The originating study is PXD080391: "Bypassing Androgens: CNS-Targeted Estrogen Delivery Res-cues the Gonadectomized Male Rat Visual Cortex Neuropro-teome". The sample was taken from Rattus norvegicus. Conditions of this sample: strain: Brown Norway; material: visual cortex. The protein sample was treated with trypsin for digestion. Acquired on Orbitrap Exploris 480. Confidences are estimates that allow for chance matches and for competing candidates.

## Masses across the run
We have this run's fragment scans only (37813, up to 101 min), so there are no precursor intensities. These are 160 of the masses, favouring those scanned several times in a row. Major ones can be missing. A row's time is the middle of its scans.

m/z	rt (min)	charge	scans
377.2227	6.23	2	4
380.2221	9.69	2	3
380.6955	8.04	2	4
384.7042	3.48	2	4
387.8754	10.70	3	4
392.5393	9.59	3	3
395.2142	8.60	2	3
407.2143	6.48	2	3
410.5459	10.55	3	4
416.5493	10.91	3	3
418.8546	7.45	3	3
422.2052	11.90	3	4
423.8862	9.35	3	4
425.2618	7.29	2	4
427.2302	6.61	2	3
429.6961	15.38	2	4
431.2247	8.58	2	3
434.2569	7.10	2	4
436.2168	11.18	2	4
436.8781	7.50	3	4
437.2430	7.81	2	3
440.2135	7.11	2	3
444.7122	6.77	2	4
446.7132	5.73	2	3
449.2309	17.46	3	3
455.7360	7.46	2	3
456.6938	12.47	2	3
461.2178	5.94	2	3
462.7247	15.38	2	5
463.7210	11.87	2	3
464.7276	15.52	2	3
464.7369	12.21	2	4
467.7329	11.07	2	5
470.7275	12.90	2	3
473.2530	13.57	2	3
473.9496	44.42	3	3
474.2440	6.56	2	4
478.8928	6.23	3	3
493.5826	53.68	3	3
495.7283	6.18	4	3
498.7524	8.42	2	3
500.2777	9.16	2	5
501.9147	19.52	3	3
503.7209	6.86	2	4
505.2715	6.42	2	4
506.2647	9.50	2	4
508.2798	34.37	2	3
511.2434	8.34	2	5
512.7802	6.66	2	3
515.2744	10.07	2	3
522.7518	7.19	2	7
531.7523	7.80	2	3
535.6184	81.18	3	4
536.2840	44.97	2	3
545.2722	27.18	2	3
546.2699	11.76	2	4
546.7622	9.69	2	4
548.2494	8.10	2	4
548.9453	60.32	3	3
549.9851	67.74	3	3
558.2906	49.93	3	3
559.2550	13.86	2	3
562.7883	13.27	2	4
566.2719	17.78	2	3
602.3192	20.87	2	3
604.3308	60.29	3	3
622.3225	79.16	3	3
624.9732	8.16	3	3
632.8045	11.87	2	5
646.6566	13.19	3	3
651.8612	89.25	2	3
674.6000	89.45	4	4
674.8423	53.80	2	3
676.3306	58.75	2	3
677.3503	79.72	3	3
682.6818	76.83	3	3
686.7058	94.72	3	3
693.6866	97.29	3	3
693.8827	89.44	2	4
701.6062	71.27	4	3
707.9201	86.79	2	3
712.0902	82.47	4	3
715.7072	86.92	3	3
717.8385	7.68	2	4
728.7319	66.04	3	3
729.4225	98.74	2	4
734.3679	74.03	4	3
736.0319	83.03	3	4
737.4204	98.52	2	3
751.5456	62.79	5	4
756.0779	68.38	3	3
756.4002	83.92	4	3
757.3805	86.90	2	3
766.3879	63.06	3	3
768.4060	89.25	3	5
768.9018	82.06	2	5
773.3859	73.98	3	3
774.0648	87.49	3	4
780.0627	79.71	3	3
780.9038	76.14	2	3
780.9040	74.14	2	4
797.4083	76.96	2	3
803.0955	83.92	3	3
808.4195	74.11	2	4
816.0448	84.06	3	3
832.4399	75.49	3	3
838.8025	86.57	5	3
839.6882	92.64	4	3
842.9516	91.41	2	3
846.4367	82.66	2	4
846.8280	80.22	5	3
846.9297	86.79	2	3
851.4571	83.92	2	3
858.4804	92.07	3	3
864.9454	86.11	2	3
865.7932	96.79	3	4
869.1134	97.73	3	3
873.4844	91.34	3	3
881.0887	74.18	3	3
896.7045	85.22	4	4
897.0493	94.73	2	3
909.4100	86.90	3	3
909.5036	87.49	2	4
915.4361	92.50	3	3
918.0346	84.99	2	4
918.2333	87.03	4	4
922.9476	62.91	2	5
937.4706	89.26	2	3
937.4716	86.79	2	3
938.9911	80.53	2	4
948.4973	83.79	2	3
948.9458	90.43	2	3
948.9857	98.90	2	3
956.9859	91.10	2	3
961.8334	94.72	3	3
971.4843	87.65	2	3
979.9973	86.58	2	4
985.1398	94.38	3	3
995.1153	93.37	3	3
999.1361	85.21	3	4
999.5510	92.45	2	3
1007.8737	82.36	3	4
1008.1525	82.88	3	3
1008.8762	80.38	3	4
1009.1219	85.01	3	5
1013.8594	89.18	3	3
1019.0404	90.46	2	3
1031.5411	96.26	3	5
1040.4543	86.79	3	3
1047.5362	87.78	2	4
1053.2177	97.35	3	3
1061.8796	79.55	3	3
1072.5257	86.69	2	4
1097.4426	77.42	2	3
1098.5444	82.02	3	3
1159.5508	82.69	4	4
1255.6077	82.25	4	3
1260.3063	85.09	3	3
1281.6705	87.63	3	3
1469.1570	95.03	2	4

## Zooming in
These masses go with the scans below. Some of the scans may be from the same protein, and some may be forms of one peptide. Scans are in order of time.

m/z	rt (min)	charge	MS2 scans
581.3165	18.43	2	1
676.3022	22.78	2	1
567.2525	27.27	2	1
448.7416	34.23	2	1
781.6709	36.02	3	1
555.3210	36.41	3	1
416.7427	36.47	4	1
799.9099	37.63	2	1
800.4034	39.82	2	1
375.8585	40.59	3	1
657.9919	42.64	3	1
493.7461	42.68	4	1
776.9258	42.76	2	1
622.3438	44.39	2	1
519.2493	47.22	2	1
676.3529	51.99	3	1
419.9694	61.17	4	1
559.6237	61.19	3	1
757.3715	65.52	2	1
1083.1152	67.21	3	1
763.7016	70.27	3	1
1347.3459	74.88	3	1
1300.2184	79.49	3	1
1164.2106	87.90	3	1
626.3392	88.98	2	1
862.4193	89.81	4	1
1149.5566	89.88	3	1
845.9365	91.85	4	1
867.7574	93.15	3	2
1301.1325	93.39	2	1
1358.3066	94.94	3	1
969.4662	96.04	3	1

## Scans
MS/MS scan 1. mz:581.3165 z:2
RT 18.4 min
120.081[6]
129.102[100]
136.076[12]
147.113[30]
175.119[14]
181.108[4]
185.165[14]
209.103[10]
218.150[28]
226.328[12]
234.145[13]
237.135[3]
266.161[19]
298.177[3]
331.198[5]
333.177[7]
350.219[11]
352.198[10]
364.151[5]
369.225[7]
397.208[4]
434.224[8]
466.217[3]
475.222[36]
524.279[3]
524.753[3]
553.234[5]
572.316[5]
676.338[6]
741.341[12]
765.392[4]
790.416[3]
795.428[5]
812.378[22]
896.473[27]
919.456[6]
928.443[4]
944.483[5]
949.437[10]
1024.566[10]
Likeliest peptide: HKTTIFTDAK [secure]
Fragment annotation: y(1) +K at 147.113; y(2) +A at 218.150; y(3) +D at 333.177; y(4) +T at 434.224; y(7) +TIF at 795.428; y(8) +T at 896.473; y(9) +K at 1024.566; b(2) +HK at 266.161; b(8) at 944.483; y(1)-H2O at 129.102; p-H2O(2+) at 572.316; KTT internal at 331.198; FTD internal at 364.151; imm F at 120.081
Probable co-eluting peptide: LVHASEQYSK, 2+, precursor 581.30. Ions: y(2) at 234.145; b(3) at 350.219; y(3) at 397.208; y(6) at 741.341; b(7) at 765.392; y(7) at 812.378; y(8) at 949.437

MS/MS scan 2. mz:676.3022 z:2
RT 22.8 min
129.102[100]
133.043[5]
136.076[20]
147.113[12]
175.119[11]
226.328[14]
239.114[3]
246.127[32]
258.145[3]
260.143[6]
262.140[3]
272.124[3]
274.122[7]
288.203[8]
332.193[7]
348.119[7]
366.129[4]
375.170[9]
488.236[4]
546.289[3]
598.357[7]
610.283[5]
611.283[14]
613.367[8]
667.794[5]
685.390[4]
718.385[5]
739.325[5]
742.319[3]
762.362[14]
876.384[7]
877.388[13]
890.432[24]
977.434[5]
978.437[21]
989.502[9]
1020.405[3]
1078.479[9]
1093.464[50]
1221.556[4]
Likeliest peptide: C(cam)LTTHEYDGQK [secure]
Fragment annotation: y(1) +K at 147.113; y(3) +GQ at 332.193; y(5) +YD at 610.283; y(6) +E at 739.325; y(7) +H at 876.384; y(8) +T at 977.434; y(9) +T at 1078.479; b(2) +C(cam)L at 274.122; b(3) +T at 375.170; b(6) +THE at 742.319; b(8) +YD at 1020.405; y(1)-H2O at 129.102; y(2)-NH3 at 258.145; a(1) at 133.043; a(2) at 246.127; p-NH3(2+) at 667.794; imm Y at 136.076

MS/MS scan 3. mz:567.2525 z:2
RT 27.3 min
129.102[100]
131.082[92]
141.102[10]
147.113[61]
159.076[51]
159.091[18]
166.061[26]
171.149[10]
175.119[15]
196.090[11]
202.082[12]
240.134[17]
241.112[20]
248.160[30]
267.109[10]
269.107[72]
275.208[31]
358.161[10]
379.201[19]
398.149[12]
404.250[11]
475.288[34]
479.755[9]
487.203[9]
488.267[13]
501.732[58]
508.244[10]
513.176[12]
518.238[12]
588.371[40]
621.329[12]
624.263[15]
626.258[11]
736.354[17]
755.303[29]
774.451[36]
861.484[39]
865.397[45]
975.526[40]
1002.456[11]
Likeliest peptide: MHEDIEMTK [secure]
Fragment annotation: y(1) +K at 147.113; y(2) +T at 248.160; y(3) +M at 379.201; y(4) +E at 508.244; y(5) +I at 621.329; y(6) +D at 736.354; y(7) +E at 865.397; y(8) +H at 1002.456; y(8)(2+) at 501.732; b(2) +MH at 269.107; b(3) +E at 398.149; b(4) +D at 513.176; b(5) +I at 626.258; b(6) +E at 755.303; y(1)-H2O at 129.102; a(2) at 241.112; EDI internal at 358.161; EDIE internal at 487.203
Probable co-eluting peptide: SANSWLAEKK, 2+, precursor 567.30. Ions: b(2) at 159.076; y(2) at 275.208; y(3) at 404.250; y(4) at 475.288; y(5) at 588.371; y(6) at 774.451; y(7) at 861.484; y(8) at 975.526

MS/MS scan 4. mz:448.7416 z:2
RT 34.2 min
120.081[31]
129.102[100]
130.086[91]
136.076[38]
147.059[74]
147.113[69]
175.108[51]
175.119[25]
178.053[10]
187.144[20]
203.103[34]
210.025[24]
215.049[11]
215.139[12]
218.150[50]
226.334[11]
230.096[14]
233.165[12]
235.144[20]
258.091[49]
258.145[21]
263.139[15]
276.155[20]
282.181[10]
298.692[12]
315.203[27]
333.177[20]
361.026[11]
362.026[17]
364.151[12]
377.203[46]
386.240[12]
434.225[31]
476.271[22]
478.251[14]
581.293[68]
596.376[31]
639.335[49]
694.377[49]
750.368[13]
Against scan 1, this peptide measures about 265.15 Da lighter. The peaks in common include scan 1's y(1), y(2), y(3) and y(4).
Likeliest peptide: TTIFTDAK [secure]
Fragment annotation: y(1) +K at 147.113; y(2) +A at 218.150; y(3) +D at 333.177; y(4) +T at 434.225; y(5) +F at 581.293; y(6) +I at 694.377; b(2) +TT at 203.103; b(7) at 750.368; y(1)-H2O at 129.102; y(1)-NH3 at 130.086; a(2) at 175.108; TI-CO internal at 187.144; TI internal at 215.139; FTD internal at 364.151; imm F at 120.081

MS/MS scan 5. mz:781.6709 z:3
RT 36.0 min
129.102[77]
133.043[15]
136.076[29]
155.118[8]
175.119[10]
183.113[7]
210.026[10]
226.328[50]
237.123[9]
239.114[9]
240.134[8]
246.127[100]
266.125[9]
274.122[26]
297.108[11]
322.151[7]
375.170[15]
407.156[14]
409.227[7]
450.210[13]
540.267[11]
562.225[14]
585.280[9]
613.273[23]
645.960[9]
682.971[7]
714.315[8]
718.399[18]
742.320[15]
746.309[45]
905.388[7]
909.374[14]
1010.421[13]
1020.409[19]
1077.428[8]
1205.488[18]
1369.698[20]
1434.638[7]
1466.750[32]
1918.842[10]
Compared with scan 2, this peptide measures about 991.40 Da heavier. Recurring here: scan 2's b(2), b(3), b(6) and b(8).
Likeliest peptide: C(cam)LTTHEYDGQKTYPSHQYD [secure]
Fragment annotation: y(2) +YD at 297.108; y(4) +HQ at 562.225; y(6) +PS at 746.309; y(7) +Y at 909.374; y(8) +T at 1010.421; b(2) +C(cam)L at 274.122; b(3) +T at 375.170; b(5) +TH at 613.273; b(6) +E at 742.320; b(7) +Y at 905.388; b(8) +D at 1020.409; b(9) +G at 1077.428; b(10) +Q at 1205.488; b(12) +KT at 1434.638; b(16) at 1918.842; y(3)-H2O at 407.156; a(1) at 133.043; a(2) at 246.127; a(5) at 585.280; TH internal at 239.114; HQ internal at 266.125; PSH internal at 322.151; PSHQ internal at 450.210; imm Y at 136.076

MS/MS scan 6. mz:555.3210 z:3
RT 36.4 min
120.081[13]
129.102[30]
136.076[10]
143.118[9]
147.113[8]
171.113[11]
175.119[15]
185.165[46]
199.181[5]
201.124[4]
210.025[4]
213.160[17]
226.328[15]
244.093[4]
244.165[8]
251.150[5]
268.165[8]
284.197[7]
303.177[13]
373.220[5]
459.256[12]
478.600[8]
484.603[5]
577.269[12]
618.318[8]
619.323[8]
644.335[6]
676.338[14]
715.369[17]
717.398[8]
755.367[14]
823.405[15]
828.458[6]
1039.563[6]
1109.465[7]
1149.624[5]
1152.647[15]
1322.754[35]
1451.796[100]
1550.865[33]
Likeliest peptide: IVEGILKRPPEEQR [secure]
Fragment annotation: y(1) +R at 175.119; y(2) +Q at 303.177; y(6) at 755.367; y(8) +KR at 1039.563; y(9) +L at 1152.647; y(11) +GI at 1322.754; y(12) +E at 1451.796; y(12)(3+) at 484.603; y(13) +V at 1550.865; b(2) +IV at 213.160; y(12)-H2O(2+) at 717.398; a(2) at 185.165; GI-CO internal at 143.118; GI internal at 171.113; GIL internal at 284.197

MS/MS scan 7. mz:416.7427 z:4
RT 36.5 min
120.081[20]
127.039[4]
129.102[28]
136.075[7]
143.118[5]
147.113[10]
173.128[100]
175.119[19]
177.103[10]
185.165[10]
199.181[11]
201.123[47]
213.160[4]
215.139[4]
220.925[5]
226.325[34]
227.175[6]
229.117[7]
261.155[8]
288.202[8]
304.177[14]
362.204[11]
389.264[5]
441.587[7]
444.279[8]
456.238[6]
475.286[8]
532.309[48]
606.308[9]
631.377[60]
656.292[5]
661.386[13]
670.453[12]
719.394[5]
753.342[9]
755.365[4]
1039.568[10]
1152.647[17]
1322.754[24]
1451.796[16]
The same neutral mass as scan 6, at another charge and at about the same time. Recurring here: that scan's b(2), y(1), y(6), y(8), y(9), y(11) and y(12).
Likeliest peptide: IVEGILKRPPEEQR [secure]
Fragment annotation: y(1) +R at 175.119; y(6) at 755.365; y(7)(2+) +R at 456.238; y(8) +K at 1039.568; y(9) +L at 1152.647; y(11) +GI at 1322.754; y(11)(3+) at 441.587; y(12) +E at 1451.796; b(2) +IV at 213.160; a(2) at 185.165

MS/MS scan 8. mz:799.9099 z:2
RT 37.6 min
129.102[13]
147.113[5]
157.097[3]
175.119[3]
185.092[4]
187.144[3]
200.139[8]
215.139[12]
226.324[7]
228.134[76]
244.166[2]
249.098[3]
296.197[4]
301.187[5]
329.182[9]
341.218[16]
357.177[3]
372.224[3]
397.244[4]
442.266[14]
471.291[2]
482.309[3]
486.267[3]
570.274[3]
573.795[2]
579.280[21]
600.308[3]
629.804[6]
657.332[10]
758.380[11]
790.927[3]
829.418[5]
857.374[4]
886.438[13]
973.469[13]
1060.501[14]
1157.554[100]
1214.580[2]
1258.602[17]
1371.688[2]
Likeliest peptide: LNITPSSGATGNNAGPK [secure]
Fragment annotation: y(1) +K at 147.113; y(2) +P at 244.166; y(3) +G at 301.187; y(4) +A at 372.224; y(5) +N at 486.267; y(6) +N at 600.308; y(7) +G at 657.332; y(8) +T at 758.380; y(9) +A at 829.418; y(10) +G at 886.438; y(11) +S at 973.469; y(12) +S at 1060.501; y(13) +P at 1157.554; y(13)(2+) at 579.280; y(14) +T at 1258.602; y(14)(2+) at 629.804; y(15) +I at 1371.688; b(2) +LN at 228.134; b(3) +I at 341.218; b(4) +T at 442.266; y(1)-H2O at 129.102; y(13)-H2O(2+) at 570.274; a(2) at 200.139; PS-CO internal at 157.097; PS internal at 185.092; IT-CO internal at 187.144; IT internal at 215.139; NIT internal at 329.182

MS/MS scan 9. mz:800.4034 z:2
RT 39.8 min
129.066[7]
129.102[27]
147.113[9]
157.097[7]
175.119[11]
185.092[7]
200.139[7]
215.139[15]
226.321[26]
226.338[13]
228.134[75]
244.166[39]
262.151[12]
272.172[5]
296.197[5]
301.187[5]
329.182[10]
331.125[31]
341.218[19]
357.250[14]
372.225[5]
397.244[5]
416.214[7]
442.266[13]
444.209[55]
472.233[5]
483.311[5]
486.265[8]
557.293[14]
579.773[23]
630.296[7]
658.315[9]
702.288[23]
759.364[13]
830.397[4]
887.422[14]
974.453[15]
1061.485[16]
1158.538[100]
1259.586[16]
Against scan 8, this peptide measures about 0.99 Da heavier. The peaks in common include scan 8's b(2), b(3), b(4), y(1), y(2), y(3), y(4) and y(5). Shifted by that mass: that scan's y(7) to 658.315, y(8) to 759.364, y(9) to 830.397, y(10) to 887.422, y(11) to 974.453.
Likeliest peptide: LNITPSSGATGN(deam)NAGPK [probable]; LNITPSSGATGNN(deam)AGPK [outside chance]
The doubt is over which residue is modified.
Fragment annotation under the best match: y(1) +K at 147.113; y(2) +P at 244.166; y(3) +G at 301.187; y(4) +A at 372.225; y(5) +N at 486.265; y(7) +GN(deam) at 658.315; y(8) +T at 759.364; y(9) +A at 830.397; y(10) +G at 887.422; y(11) +S at 974.453; y(12) +S at 1061.485; y(13) +P at 1158.538; y(13)(2+) at 579.773; y(14) +T at 1259.586; y(14)(2+) at 630.296; b(2) +LN at 228.134; b(3) +I at 341.218; b(4) +T at 442.266; y(1)-H2O at 129.102; a(2) at 200.139; GA internal at 129.066; PS-CO internal at 157.097; PS internal at 185.092; IT internal at 215.139; NIT internal at 329.182

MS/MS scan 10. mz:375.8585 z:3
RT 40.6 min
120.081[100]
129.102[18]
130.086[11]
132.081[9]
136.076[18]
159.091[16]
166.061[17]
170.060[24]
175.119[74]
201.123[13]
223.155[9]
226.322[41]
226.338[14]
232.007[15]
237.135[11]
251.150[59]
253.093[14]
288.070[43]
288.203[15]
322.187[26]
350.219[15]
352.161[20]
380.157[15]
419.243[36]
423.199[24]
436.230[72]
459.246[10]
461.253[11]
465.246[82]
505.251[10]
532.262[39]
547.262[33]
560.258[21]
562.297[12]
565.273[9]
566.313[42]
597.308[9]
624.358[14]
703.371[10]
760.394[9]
Likeliest peptide: HDLGHFMLR [secure]
Fragment annotation: y(1) +R at 175.119; y(2) +L at 288.203; y(3) +M at 419.243; y(4) +F at 566.313; y(5) +H at 703.371; y(6) +G at 760.394; b(2) +HD at 253.093; b(4) +LG at 423.199; b(5) +H at 560.258; a(5) at 532.262; imm F at 120.081

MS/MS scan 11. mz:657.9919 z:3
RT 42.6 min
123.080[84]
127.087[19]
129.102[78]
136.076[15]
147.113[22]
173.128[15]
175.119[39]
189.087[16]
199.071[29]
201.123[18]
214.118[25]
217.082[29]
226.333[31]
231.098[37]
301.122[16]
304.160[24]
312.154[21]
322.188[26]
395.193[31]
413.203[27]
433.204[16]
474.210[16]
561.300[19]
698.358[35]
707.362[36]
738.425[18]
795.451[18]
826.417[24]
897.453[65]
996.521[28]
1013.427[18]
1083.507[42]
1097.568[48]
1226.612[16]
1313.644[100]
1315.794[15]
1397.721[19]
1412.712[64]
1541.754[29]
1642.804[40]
Likeliest peptide: ESLTEVSETVAQHKEER [secure]
Fragment annotation: y(1) +R at 175.119; y(2) +E at 304.160; y(3) +E at 433.204; y(4) +K at 561.300; y(5) +H at 698.358; y(6) +Q at 826.417; y(7) +A at 897.453; y(8) +V at 996.521; y(9) +T at 1097.568; y(10) +E at 1226.612; y(11) +S at 1313.644; y(12) +V at 1412.712; y(13) +E at 1541.754; y(14) +T at 1642.804; b(2) +ES at 217.082; b(2)-H2O at 199.071; b(3)-H2O at 312.154; b(4)-H2O at 413.203; a(2) at 189.087; SL-CO internal at 173.128; SL internal at 201.123; TE internal at 231.098

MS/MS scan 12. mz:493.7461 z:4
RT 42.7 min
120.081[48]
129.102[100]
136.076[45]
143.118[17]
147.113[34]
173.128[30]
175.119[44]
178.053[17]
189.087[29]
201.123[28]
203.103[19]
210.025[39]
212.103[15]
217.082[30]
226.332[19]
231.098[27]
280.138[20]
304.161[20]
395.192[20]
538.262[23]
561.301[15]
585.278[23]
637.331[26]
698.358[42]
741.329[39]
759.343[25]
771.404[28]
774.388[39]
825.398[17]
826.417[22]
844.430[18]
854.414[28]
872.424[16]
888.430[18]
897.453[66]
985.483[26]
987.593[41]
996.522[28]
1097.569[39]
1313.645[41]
Same neutral mass as scan 11, at another charge and at about the same time. Recurring here: scan 11's y(2), y(4), y(5), y(6), y(7), y(8), y(9) and y(11).
Likeliest peptide: ESLTEVSETVAQHKEER [secure]
Fragment annotation: y(1) +R at 175.119; y(2) +E at 304.161; y(4) +KE at 561.301; y(5) +H at 698.358; y(6) +Q at 826.417; y(7) +A at 897.453; y(8) +V at 996.522; y(9) +T at 1097.569; y(11) +SE at 1313.645; b(2) +ES at 217.082; a(2) at 189.087

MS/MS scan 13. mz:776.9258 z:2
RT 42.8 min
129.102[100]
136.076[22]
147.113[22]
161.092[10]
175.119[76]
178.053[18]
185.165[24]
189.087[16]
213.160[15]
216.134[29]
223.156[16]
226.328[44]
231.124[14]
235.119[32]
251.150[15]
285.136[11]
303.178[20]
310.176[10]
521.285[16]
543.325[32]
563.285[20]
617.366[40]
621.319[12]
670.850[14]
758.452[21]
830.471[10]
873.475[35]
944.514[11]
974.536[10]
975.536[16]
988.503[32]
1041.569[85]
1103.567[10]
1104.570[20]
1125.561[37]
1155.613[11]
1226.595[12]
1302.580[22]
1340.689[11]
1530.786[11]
Likeliest peptide: VISKHDLGHFMLR [probable]
Fragment annotation: y(1) +R at 175.119; y(7) at 873.475; y(8) +D at 988.503; y(9) +H at 1125.561; y(9)(2+) at 563.285; y(11) +SK at 1340.689; y(11)(2+) at 670.850; b(2) +VI at 213.160; a(2) at 185.165

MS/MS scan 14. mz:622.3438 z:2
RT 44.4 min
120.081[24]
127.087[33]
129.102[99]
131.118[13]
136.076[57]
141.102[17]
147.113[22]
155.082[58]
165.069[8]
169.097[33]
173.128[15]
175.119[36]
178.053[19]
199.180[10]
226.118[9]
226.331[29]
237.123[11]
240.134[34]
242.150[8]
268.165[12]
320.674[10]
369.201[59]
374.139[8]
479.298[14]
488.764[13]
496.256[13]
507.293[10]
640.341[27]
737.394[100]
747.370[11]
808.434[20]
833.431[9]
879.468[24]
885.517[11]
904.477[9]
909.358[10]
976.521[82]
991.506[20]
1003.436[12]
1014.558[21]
Likeliest peptide: GPLPAAPPAAPER [secure]
Fragment annotation: y(1) +R at 175.119; y(6) at 640.341; y(6)(2+) at 320.674; y(7) +P at 737.394; y(7)(2+) at 369.201; y(8) +A at 808.434; y(9) +A at 879.468; y(10) +P at 976.521; y(10)(2+) at 488.764; b(2) +GP at 155.082; b(3) +L at 268.165; b(6) +PAA at 507.293; a(2) at 127.087; a(6) at 479.298; PA-CO internal at 141.102; PA internal at 169.097; PAA internal at 240.134

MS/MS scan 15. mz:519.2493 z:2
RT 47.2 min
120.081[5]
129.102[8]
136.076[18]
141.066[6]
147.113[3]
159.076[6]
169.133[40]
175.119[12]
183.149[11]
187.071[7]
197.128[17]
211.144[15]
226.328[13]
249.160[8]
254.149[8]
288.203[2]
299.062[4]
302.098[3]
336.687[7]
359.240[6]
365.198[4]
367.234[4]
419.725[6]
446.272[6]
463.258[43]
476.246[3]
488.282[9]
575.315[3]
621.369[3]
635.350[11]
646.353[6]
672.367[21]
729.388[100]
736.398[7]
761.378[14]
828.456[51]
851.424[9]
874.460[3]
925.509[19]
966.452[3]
Likeliest peptide: ADDTFEALR [secure]
Fragment annotation: y(1) +R at 175.119; y(2) +L at 288.203; y(3) +A at 359.240; y(4) +E at 488.282; y(5) +F at 635.350; y(6) +T at 736.398; y(7) +D at 851.424; y(8) +D at 966.452; b(2) +AD at 187.071; b(3) +D at 302.098; a(2) at 159.076; imm F at 120.081
Probable co-eluting peptide: IPVGPETLGR, 2+, precursor 519.80. Ions: b(2) at 211.144; b(4) at 367.234; y(4) at 446.272; y(5) at 575.315; y(6) at 672.367; y(7) at 729.388; y(8) at 828.456; y(9) at 925.509

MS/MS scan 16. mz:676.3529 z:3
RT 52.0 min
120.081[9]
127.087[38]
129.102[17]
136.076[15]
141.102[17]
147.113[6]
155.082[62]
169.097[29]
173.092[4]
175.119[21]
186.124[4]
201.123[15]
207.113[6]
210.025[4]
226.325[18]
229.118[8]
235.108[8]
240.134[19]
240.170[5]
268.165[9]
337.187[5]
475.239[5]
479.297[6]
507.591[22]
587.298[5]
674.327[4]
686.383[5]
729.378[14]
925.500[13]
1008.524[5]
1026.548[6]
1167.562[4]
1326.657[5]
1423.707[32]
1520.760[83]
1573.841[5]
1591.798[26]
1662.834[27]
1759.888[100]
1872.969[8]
Compared with scan 14, the neutral mass is about 783.36 Da heavier. The peaks in common include that scan's b(2), b(3) and y(1). Moved by the same mass: that scan's y(6) to 1423.707 (y(12) here), y(7) to 1520.760 (y(13) here), y(8) to 1591.798 (y(14) here), y(9) to 1662.834 (y(15) here), y(10) to 1759.888 (y(16) here).
Likeliest peptide: GPLPAAPPAAPERQPSWER [secure]
Fragment annotation: y(1) +R at 175.119; y(5) at 674.327; y(11) at 1326.657; y(12) +P at 1423.707; y(13) +P at 1520.760; y(14) +A at 1591.798; y(15) +A at 1662.834; y(16) +P at 1759.888; y(16)(3+) at 587.298; y(17) +L at 1872.969; b(2) +GP at 155.082; b(3) +L at 268.165; y(9)-NH3 at 1167.562; a(2) at 127.087; a(3) at 240.170; PA-CO internal at 141.102; PA internal at 169.097; PAA internal at 240.134; PAAP internal at 337.187

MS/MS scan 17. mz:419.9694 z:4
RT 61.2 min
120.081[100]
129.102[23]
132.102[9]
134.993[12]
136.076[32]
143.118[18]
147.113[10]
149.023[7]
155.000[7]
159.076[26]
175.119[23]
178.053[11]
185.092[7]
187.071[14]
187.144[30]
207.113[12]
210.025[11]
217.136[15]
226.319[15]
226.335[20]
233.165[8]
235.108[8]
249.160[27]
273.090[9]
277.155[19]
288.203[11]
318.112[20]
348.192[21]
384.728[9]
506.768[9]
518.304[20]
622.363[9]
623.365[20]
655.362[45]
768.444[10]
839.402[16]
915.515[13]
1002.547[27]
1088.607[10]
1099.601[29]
Likeliest peptide: DAMLFPSFIHSQKR [secure]
Fragment annotation: y(1) +R at 175.119; y(4) +SQK at 518.304; y(5) +H at 655.362; y(6) +I at 768.444; y(6)(2+) at 384.728; y(7) +F at 915.515; y(8) +S at 1002.547; y(9) +P at 1099.601; b(2) +DA at 187.071; b(3) +M at 318.112; a(2) at 159.076; PS internal at 185.092; SF-CO internal at 207.113; SF internal at 235.108; SFI internal at 348.192; imm F at 120.081

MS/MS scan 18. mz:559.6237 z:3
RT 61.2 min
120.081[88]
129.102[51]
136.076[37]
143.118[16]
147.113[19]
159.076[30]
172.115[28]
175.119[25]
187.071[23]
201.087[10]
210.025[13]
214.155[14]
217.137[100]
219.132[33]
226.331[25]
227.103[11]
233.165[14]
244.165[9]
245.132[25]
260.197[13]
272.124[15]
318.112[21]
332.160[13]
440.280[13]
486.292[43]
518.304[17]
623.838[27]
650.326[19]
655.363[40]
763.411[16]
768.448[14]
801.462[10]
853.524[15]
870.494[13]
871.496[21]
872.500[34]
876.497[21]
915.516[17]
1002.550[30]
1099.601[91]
The same neutral mass as scan 17, at another charge and at about the same time. Shared peaks include scan 17's b(3), y(1), y(4), y(5), y(6), y(7), y(8) and y(9).
Likeliest peptide: DAMLFPSFIHSQKR [secure]
Fragment annotation: y(1) +R at 175.119; y(4) +SQK at 518.304; y(5) +H at 655.363; y(6) +I at 768.448; y(7) +F at 915.516; y(8) +S at 1002.550; y(9) +P at 1099.601; y(10)(2+) +F at 623.838; b(2) +DA at 187.071; b(3) +M at 318.112; a(2) at 159.076; FPS internal at 332.160; imm F at 120.081

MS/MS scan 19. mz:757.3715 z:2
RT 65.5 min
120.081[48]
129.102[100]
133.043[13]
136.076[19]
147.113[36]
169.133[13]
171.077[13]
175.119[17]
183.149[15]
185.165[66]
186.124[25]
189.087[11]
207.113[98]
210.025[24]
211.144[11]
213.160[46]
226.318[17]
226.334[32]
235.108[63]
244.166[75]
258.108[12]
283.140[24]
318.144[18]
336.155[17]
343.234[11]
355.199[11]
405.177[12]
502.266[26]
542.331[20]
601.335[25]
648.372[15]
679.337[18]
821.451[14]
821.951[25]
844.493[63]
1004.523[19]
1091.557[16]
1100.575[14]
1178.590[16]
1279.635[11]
Likeliest peptide: SFTSSC(cam)PVSAFVPK [secure]
Fragment annotation: y(1) +K at 147.113; y(2) +P at 244.166; y(3) +V at 343.234; y(6) +SAF at 648.372; y(8) +PV at 844.493; y(9) +C(cam) at 1004.523; y(10) +S at 1091.557; y(11) +S at 1178.590; y(12) +T at 1279.635; b(2) +SF at 235.108; b(3) +T at 336.155; y(1)-H2O at 129.102; b(3)-H2O at 318.144; b(4)-H2O at 405.177; a(2) at 207.113; TS-H2O internal at 171.077; TS internal at 189.087; PVSA internal at 355.199; PVSAF internal at 502.266; PVSAFV internal at 601.335; imm F at 120.081; imm C(cam) at 133.043

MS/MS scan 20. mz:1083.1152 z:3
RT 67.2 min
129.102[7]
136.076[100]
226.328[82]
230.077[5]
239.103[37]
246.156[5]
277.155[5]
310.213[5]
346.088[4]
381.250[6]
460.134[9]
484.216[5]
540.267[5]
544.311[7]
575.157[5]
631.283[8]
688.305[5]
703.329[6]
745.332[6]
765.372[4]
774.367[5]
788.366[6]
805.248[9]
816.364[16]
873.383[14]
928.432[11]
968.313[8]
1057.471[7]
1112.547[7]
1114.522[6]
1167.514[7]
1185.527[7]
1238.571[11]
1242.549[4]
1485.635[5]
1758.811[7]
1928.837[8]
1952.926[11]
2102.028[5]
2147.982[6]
Likeliest peptide: FPSGNQGGAGPSQGSGGGTGGNVYTEDNDDDLYG [probable]
Fragment annotation: y(2) +YG at 239.103; b(6) at 631.283; b(7) +G at 688.305; b(8) +G at 745.332; b(9) +A at 816.364; b(10) +G at 873.383; b(12) +PS at 1057.471; b(13) +Q at 1185.527; b(14) +G at 1242.549; b(23) at 1928.837; b(13)-H2O at 1167.514; a(9) at 788.366; DN internal at 230.077; LY internal at 277.155; DDD internal at 346.088; DNDD internal at 460.134; PSGNQ internal at 484.216; imm Y at 136.076

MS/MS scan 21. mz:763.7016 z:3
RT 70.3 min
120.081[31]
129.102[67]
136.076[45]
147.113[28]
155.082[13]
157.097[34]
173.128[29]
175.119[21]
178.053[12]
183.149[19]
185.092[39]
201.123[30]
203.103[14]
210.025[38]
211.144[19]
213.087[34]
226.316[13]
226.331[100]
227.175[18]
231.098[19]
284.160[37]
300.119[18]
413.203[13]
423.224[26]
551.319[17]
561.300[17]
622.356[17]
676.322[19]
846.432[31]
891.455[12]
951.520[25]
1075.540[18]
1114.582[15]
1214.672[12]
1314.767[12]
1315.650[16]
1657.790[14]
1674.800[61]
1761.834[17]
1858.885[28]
Likeliest peptide: LSTEPSPDFSNYSEIAKFEK [secure]
Fragment annotation: y(1) +K at 147.113; y(3) +FE at 423.224; y(4) +K at 551.319; y(5) +A at 622.356; y(8) +SEI at 951.520; y(9) +Y at 1114.582; y(11) +SN at 1315.650; y(14) +PDF at 1674.800; y(15) +S at 1761.834; y(16) +P at 1858.885; b(2) +LS at 201.123; y(1)-H2O at 129.102; b(3)-H2O at 284.160; b(4)-H2O at 413.203; a(2) at 173.128; PS-CO internal at 157.097; PS internal at 185.092; TE-CO internal at 203.103; PD internal at 213.087; TE internal at 231.098; SPD internal at 300.119; imm F at 120.081; imm Y at 136.076

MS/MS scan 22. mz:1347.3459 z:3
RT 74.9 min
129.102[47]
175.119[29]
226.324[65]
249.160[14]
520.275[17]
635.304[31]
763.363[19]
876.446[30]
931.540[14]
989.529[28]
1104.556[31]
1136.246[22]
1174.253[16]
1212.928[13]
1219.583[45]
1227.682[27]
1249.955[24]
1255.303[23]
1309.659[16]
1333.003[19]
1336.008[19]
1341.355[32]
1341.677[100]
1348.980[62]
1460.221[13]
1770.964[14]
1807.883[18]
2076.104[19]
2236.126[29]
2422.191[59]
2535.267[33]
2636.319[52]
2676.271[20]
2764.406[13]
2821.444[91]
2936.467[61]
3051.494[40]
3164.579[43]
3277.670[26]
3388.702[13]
Likeliest peptide: LYKDDQLLDDGKTLGEC(cam)GFTSQTARPQAPATVGLAFR [probable]
Fragment annotation: y(1) +R at 175.119; y(9) at 931.540; y(12) +PQA at 1227.682; y(17) at 1770.964; y(20) +GFT at 2076.104; y(21) +C(cam) at 2236.126; y(23) +GE at 2422.191; y(24) +L at 2535.267; y(25) +T at 2636.319; y(26) +K at 2764.406; y(27) +G at 2821.444; y(28) +D at 2936.467; y(29) +D at 3051.494; y(30) +L at 3164.579; y(31) +L at 3277.670; b(4) at 520.275; b(5) +D at 635.304; b(6) +Q at 763.363; b(7) +L at 876.446; b(8) +L at 989.529; b(9) +D at 1104.556; b(10) +D at 1219.583; y(25)-H2O(2+) at 1309.659; y(28)-NH3(2+) at 1460.221; y(32)-NH3 at 3388.702; a(2) at 249.160; p-NH3(3+) at 1341.677

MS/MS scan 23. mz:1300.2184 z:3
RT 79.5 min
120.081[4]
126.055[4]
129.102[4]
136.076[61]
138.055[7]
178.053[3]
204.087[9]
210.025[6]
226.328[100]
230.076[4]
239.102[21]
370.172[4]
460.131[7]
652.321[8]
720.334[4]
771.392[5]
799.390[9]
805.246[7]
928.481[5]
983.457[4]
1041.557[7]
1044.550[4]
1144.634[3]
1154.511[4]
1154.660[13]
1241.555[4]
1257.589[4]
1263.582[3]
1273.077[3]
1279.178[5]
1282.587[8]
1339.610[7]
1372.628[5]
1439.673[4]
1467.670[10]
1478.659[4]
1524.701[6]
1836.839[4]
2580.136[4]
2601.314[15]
Relative to scan 20, the neutral mass is about 651.31 Da heavier. Shared peaks include scan 20's y(2). Moved by the same mass: scan 20's b(6) to 1282.587 (b(12) here), b(7) to 1339.610 (b(13) here), b(9) to 1467.670 (b(15) here), b(10) to 1524.701 (b(16) here), b(13) to 1836.839 (b(19) here).
Likeliest peptide: GFGSFRFPSGNQGGAGPSQGSGGGTGGNVYTEDNDDDLYG [probable]
Fragment annotation: y(2) +YG at 239.102; b(6) at 652.321; b(7) +F at 799.390; b(9) +PS at 983.457; b(12) +GNQ at 1282.587; b(13) +G at 1339.610; b(15) +GA at 1467.670; b(16) +G at 1524.701; b(19) +PSQ at 1836.839; b(29) at 2580.136; b(32)-NH3(2+) at 1478.659; a(7) at 771.392; a(15) at 1439.673; GPSQ internal at 370.172; DNDD internal at 460.131; imm F at 120.081; imm Y at 136.076

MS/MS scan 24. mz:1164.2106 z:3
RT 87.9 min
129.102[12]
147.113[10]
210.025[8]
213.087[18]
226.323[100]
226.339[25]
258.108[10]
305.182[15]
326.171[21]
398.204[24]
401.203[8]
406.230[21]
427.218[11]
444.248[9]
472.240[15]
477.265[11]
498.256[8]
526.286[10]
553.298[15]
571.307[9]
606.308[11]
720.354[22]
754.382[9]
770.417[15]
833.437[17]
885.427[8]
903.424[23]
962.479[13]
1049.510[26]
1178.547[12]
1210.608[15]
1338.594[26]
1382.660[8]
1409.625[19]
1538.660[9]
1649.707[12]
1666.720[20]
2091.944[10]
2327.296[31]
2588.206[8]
Likeliest peptide: VTEAAVSNMPEGLTPDLVQEAC(cam)ESELNEATGTK [secure]
Fragment annotation: y(1) +K at 147.113; y(3) +GT at 305.182; y(4) +T at 406.230; y(5) +A at 477.265; y(6) +E at 606.308; y(7) +N at 720.354; y(8) +L at 833.437; y(9) +E at 962.479; y(10) +S at 1049.510; y(11) +E at 1178.547; y(12) +C(cam) at 1338.594; y(13) +A at 1409.625; y(14) +E at 1538.660; y(15) +Q at 1666.720; y(24) at 2588.206; b(4) at 401.203; b(5) +A at 472.240; b(6) +V at 571.307; b(9) +SNM at 903.424; y(1)-H2O at 129.102; y(15)-NH3 at 1649.707; b(6)-H2O at 553.298; b(14)-H2O at 1382.660; a(5) at 444.248; PD internal at 213.087; QE internal at 258.108; PDL internal at 326.171; LTPD internal at 427.218; PEGLT internal at 498.256

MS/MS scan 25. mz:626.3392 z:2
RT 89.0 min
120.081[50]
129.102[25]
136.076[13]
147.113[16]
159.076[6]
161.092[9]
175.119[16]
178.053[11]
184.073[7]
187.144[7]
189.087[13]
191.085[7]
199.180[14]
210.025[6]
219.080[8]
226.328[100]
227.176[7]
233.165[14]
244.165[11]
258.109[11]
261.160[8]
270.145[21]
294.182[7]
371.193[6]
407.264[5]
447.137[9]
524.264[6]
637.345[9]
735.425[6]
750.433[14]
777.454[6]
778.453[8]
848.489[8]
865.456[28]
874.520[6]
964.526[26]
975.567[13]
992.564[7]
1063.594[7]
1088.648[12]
Likeliest peptide: TSVVDLLYWR [secure]
Fragment annotation: y(1) +R at 175.119; y(3) +YW at 524.264; y(4) +L at 637.345; y(5) +L at 750.433; y(6) +D at 865.456; y(7) +V at 964.526; y(8) +V at 1063.594; b(2) +TS at 189.087; b(3)-H2O at 270.145; a(2) at 161.092; imm Y at 136.076

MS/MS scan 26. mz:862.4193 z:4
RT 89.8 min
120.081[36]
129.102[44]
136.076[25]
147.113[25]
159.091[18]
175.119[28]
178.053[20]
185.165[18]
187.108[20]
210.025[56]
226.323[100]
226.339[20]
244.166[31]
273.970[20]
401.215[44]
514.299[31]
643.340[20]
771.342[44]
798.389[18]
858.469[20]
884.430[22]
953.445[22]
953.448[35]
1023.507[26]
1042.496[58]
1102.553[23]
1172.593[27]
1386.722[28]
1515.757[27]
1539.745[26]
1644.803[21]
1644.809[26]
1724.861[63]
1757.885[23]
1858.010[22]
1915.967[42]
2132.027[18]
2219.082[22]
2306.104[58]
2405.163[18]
Likeliest peptide: EHGYLGNLSAVSSSEGTIEETLNEASKELPER [secure]
Fragment annotation: y(1) +R at 175.119; y(3) +PE at 401.215; y(4) +L at 514.299; y(5) +E at 643.340; y(7) +SK at 858.469; y(10) +NEA at 1172.593; y(12) +TL at 1386.722; y(13) +E at 1515.757; y(14) +E at 1644.809; y(15) +I at 1757.885; y(17) +GT at 1915.967; y(19) +SE at 2132.027; y(20) +S at 2219.082; y(21) +S at 2306.104; y(22) +V at 2405.163; b(7) at 771.342; b(8) +L at 884.430; b(10) +SA at 1042.496; b(9)-H2O at 953.448; VS internal at 187.108; imm Y at 136.076

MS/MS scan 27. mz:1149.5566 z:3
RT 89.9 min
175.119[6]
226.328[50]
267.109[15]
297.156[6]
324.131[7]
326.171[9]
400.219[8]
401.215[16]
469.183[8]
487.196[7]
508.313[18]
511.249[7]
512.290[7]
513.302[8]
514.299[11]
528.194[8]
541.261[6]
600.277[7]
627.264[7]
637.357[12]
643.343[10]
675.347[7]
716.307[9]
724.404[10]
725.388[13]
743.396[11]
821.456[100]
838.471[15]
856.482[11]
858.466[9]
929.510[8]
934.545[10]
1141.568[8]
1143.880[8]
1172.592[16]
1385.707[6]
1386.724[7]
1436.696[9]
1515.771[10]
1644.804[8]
The same neutral mass as scan 26, in a different charge state and at about the same time. The peaks in common include that scan's y(3), y(4), y(5), y(7), y(10), y(12), y(13) and y(14).
Likeliest peptide: EHGYLGNLSAVSSSEGTIEETLNEASKELPER [probable]
Fragment annotation: y(1) +R at 175.119; y(3) +PE at 401.215; y(4) +L at 514.299; y(5) +E at 643.343; y(7) +SK at 858.466; y(8) +A at 929.510; y(10) +NE at 1172.592; y(12) +TL at 1386.724; y(13) +E at 1515.771; y(14) +E at 1644.804; b(2) +EH at 267.109; b(3) +G at 324.131; b(4) +Y at 487.196; b(5) +L at 600.277; b(11) at 1141.568; b(4)-H2O at 469.183; p-NH3(3+) at 1143.880

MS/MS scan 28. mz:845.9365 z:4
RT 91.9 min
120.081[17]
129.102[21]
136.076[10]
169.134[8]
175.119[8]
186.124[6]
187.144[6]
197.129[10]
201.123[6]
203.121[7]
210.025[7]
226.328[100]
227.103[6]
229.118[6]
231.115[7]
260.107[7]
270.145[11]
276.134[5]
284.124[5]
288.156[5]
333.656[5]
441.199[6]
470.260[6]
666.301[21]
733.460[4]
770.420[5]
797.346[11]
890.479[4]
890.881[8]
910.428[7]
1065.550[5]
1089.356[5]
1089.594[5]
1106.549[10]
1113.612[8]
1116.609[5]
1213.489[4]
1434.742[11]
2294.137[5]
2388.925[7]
Likeliest peptide: STVLSEPVLFLKPSTAYAPEGSPVLMPAYC(cam)R [uncertain]
Fragment annotation: y(1) +R at 175.119; y(5) at 666.301; y(5)(2+) at 333.656; y(6) +M at 797.346; y(7) +L at 910.428; y(9) +PV at 1106.549; b(3) +STV at 288.156; b(3)-H2O at 270.145; b(5)-H2O at 470.260; PEG internal at 284.124; imm F at 120.081; imm Y at 136.076

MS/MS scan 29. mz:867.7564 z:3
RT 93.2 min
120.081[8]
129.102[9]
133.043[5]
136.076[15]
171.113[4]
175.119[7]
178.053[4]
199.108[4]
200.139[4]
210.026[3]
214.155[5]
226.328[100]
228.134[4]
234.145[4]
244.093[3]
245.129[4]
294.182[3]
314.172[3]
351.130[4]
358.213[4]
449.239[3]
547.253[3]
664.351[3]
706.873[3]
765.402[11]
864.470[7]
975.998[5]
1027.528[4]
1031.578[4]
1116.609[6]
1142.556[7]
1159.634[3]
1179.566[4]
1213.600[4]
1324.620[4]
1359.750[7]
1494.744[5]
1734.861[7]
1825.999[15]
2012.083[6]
Likeliest peptide: TSNPFLVAVQDSEADYVTTDTLSK [probable]
Fragment annotation: y(2) +SK at 234.145; y(6) at 664.351; y(7) +T at 765.402; y(8) +V at 864.470; y(9) +Y at 1027.528; y(10) +D at 1142.556; y(11) +A at 1213.600; b(5) at 547.253; y(1)-H2O at 129.102; y(12)-H2O at 1324.620; PFL internal at 358.213; imm F at 120.081; imm Y at 136.076

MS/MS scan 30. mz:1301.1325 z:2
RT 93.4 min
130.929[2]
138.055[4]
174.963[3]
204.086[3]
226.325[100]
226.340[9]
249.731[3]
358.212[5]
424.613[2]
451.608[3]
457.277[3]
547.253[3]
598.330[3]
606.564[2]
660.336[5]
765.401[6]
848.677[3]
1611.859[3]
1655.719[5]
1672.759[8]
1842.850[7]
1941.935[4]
Likeliest peptide: TSNPFLVAVQDSEADYVTTDTLSK [uncertain]
Fragment annotation: y(7) at 765.401; y(15) at 1672.759; y(17) +AV at 1842.850; y(18) +V at 1941.935; b(5) at 547.253; b(6) +L at 660.336; y(15)-NH3 at 1655.719

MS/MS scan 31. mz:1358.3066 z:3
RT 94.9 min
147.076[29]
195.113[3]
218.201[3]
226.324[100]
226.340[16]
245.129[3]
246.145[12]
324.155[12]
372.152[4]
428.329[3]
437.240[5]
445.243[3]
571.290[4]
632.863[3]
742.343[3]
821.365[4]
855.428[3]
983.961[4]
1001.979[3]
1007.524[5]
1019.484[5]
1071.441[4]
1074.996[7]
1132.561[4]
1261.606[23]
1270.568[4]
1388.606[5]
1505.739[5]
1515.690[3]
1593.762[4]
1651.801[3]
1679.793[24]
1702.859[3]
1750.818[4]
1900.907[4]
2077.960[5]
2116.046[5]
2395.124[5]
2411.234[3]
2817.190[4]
Likeliest peptide: ADDTFEALRIEPFSSPPELPDVMKPQDSGGSANEQAVQ [probable]
Fragment annotation: y(1) +Q at 147.076; y(2) +V at 246.145; y(4) +QA at 445.243; y(15) at 1515.690; b(9) at 1019.484; b(10) +I at 1132.561; b(11) +E at 1261.606; b(13) +PF at 1505.739; b(15) +SS at 1679.793; b(18)(2+) +PPE at 1001.979; b(19) +L at 2116.046; y(7)-NH3 at 742.343; a(15) at 1651.801; PPE internal at 324.155; NEQ internal at 372.152; PPEL internal at 437.240; PDVMK internal at 571.290

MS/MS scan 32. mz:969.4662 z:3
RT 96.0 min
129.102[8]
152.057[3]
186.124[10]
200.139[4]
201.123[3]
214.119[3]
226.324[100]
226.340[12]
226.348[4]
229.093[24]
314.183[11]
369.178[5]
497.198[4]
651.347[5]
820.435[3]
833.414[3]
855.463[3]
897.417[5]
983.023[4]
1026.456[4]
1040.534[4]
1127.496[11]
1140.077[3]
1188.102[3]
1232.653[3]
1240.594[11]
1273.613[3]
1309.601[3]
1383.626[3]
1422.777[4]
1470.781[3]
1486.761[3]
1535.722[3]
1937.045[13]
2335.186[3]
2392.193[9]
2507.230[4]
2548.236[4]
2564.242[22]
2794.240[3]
Likeliest peptide: GGNIGDGGGAADRVIN(deam)QILTEMDGMSTKK [uncertain]; GGNIGDGGGAADRVINQILTEMDGMSTKK isolated at M+1 [outside chance]; GGNIGDGGGAADRVINQ(deam)ILTEMDGMSTKK [outside chance]
Fragment annotation under the best match: y(6) at 651.347; y(8) +MD at 897.417; y(9) +E at 1026.456; y(10) +T at 1127.496; y(11) +L at 1240.594; y(17)(2+) at 983.023; y(18)(2+) +D at 1040.534; y(21)(2+) +GAA at 1140.077; b(3) +GGN at 229.093; y(1)-H2O at 129.102; y(23)-H2O(2+) at 1188.102; y(25)-NH3 at 2548.236; b(6)-NH3 at 497.198; b(17)-H2O at 1535.722

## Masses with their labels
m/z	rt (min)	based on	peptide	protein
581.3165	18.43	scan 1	HKTTIFTDAK	Elob
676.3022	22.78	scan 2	C(cam)LTTHEYDGQK	Biliverdin reductase B (Flavin reductase (NADPH)) (Predicted), isoform CRA_c (A6J9C7)
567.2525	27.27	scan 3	MHEDIEMTK	Slc1a2
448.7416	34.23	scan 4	TTIFTDAK	Elob
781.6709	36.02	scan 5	C(cam)LTTHEYDGQKTYPSHQYD	Biliverdin reductase B (Flavin reductase (NADPH)) (Predicted), isoform CRA_c (A6J9C7)
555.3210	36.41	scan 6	IVEGILKRPPEEQR	Elob
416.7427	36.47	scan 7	IVEGILKRPPEEQR	Elob
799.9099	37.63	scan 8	LNITPSSGATGNNAGPK	Ndrg1
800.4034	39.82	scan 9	LNITPSSGATGN(deam)NAGPK (site uncertain)	Ndrg1
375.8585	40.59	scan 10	HDLGHFMLR	Biliverdin reductase B (Flavin reductase (NADPH)) (Predicted), isoform CRA_c (A6J9C7)
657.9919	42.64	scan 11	ESLTEVSETVAQHKEER	Rtn4
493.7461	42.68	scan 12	ESLTEVSETVAQHKEER	Rtn4
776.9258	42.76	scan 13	VISKHDLGHFMLR	Biliverdin reductase B (Flavin reductase (NADPH)) (Predicted), isoform CRA_c (A6J9C7)
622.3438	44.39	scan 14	GPLPAAPPAAPER	Rtn4
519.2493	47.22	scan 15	ADDTFEALR	Elob
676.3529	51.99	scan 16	GPLPAAPPAAPERQPSWER	Rtn4
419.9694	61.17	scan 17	DAMLFPSFIHSQKR	Cat
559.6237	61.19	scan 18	DAMLFPSFIHSQKR	Cat
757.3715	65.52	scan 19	SFTSSC(cam)PVSAFVPK	Fahd1
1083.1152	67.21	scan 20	FPSGNQGGAGPSQGSGGGTGGNVYTEDNDDDLYG	Vcp
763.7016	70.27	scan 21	LSTEPSPDFSNYSEIAKFEK	Rtn4
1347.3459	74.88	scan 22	LYKDDQLLDDGKTLGEC(cam)GFTSQTARPQAPATVGLAFR	Elob
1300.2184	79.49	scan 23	GFGSFRFPSGNQGGAGPSQGSGGGTGGNVYTEDNDDDLYG	Vcp
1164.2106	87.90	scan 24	VTEAAVSNMPEGLTPDLVQEAC(cam)ESELNEATGTK	Rtn4
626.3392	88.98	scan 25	TSVVDLLYWR	Rtn4
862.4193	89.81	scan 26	EHGYLGNLSAVSSSEGTIEETLNEASKELPER	Rtn4
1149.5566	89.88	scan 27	EHGYLGNLSAVSSSEGTIEETLNEASKELPER	Rtn4
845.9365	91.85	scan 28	STVLSEPVLFLKPSTAYAPEGSPVLMPAYC(cam)R (uncertain)	Fahd1, if the peptide is right
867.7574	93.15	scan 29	TSNPFLVAVQDSEADYVTTDTLSK	Rtn4
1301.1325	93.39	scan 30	TSNPFLVAVQDSEADYVTTDTLSK (uncertain)	Rtn4, if the peptide is right
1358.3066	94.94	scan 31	ADDTFEALRIEPFSSPPELPDVMKPQDSGGSANEQAVQ	Elob
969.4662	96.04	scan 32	GGNIGDGGGAADRVIN(deam)QILTEMDGMSTKK (only a guess)	Vcp, if the peptide is right

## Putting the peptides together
- Scans 1, 4, 6, 7, 15, 22 and 31: 6 peptides of Elongin-B (Elob, P62870). These scans cover residues 10-19 and 30-118 of its 118 residues.
- Scans 2, 5, 10 and 13: 4 peptides of Biliverdin reductase B (Flavin reductase (NADPH)) (Predicted), isoform CRA_c (Blvrb_predicted, A6J9C7). These scans cover residues 145-176 of its 176 residues.
- Scans 11, 12, 14, 16, 21, 24, 25, 26, 27 and 29: 8 peptides of Reticulon-4 (Rtn4, Q9JK11). These scans cover residues 92-110, 236-267, 491-547, 684-703, 746-762 and 974-983 of its 1163 residues. Scan 30 may belong here too.
- Scans 20 and 23: 2 peptides of Transitional endoplasmic reticulum ATPase (Vcp, P46462). These scans cover residues 767-806 of its 806 residues. Scan 32 may belong here too.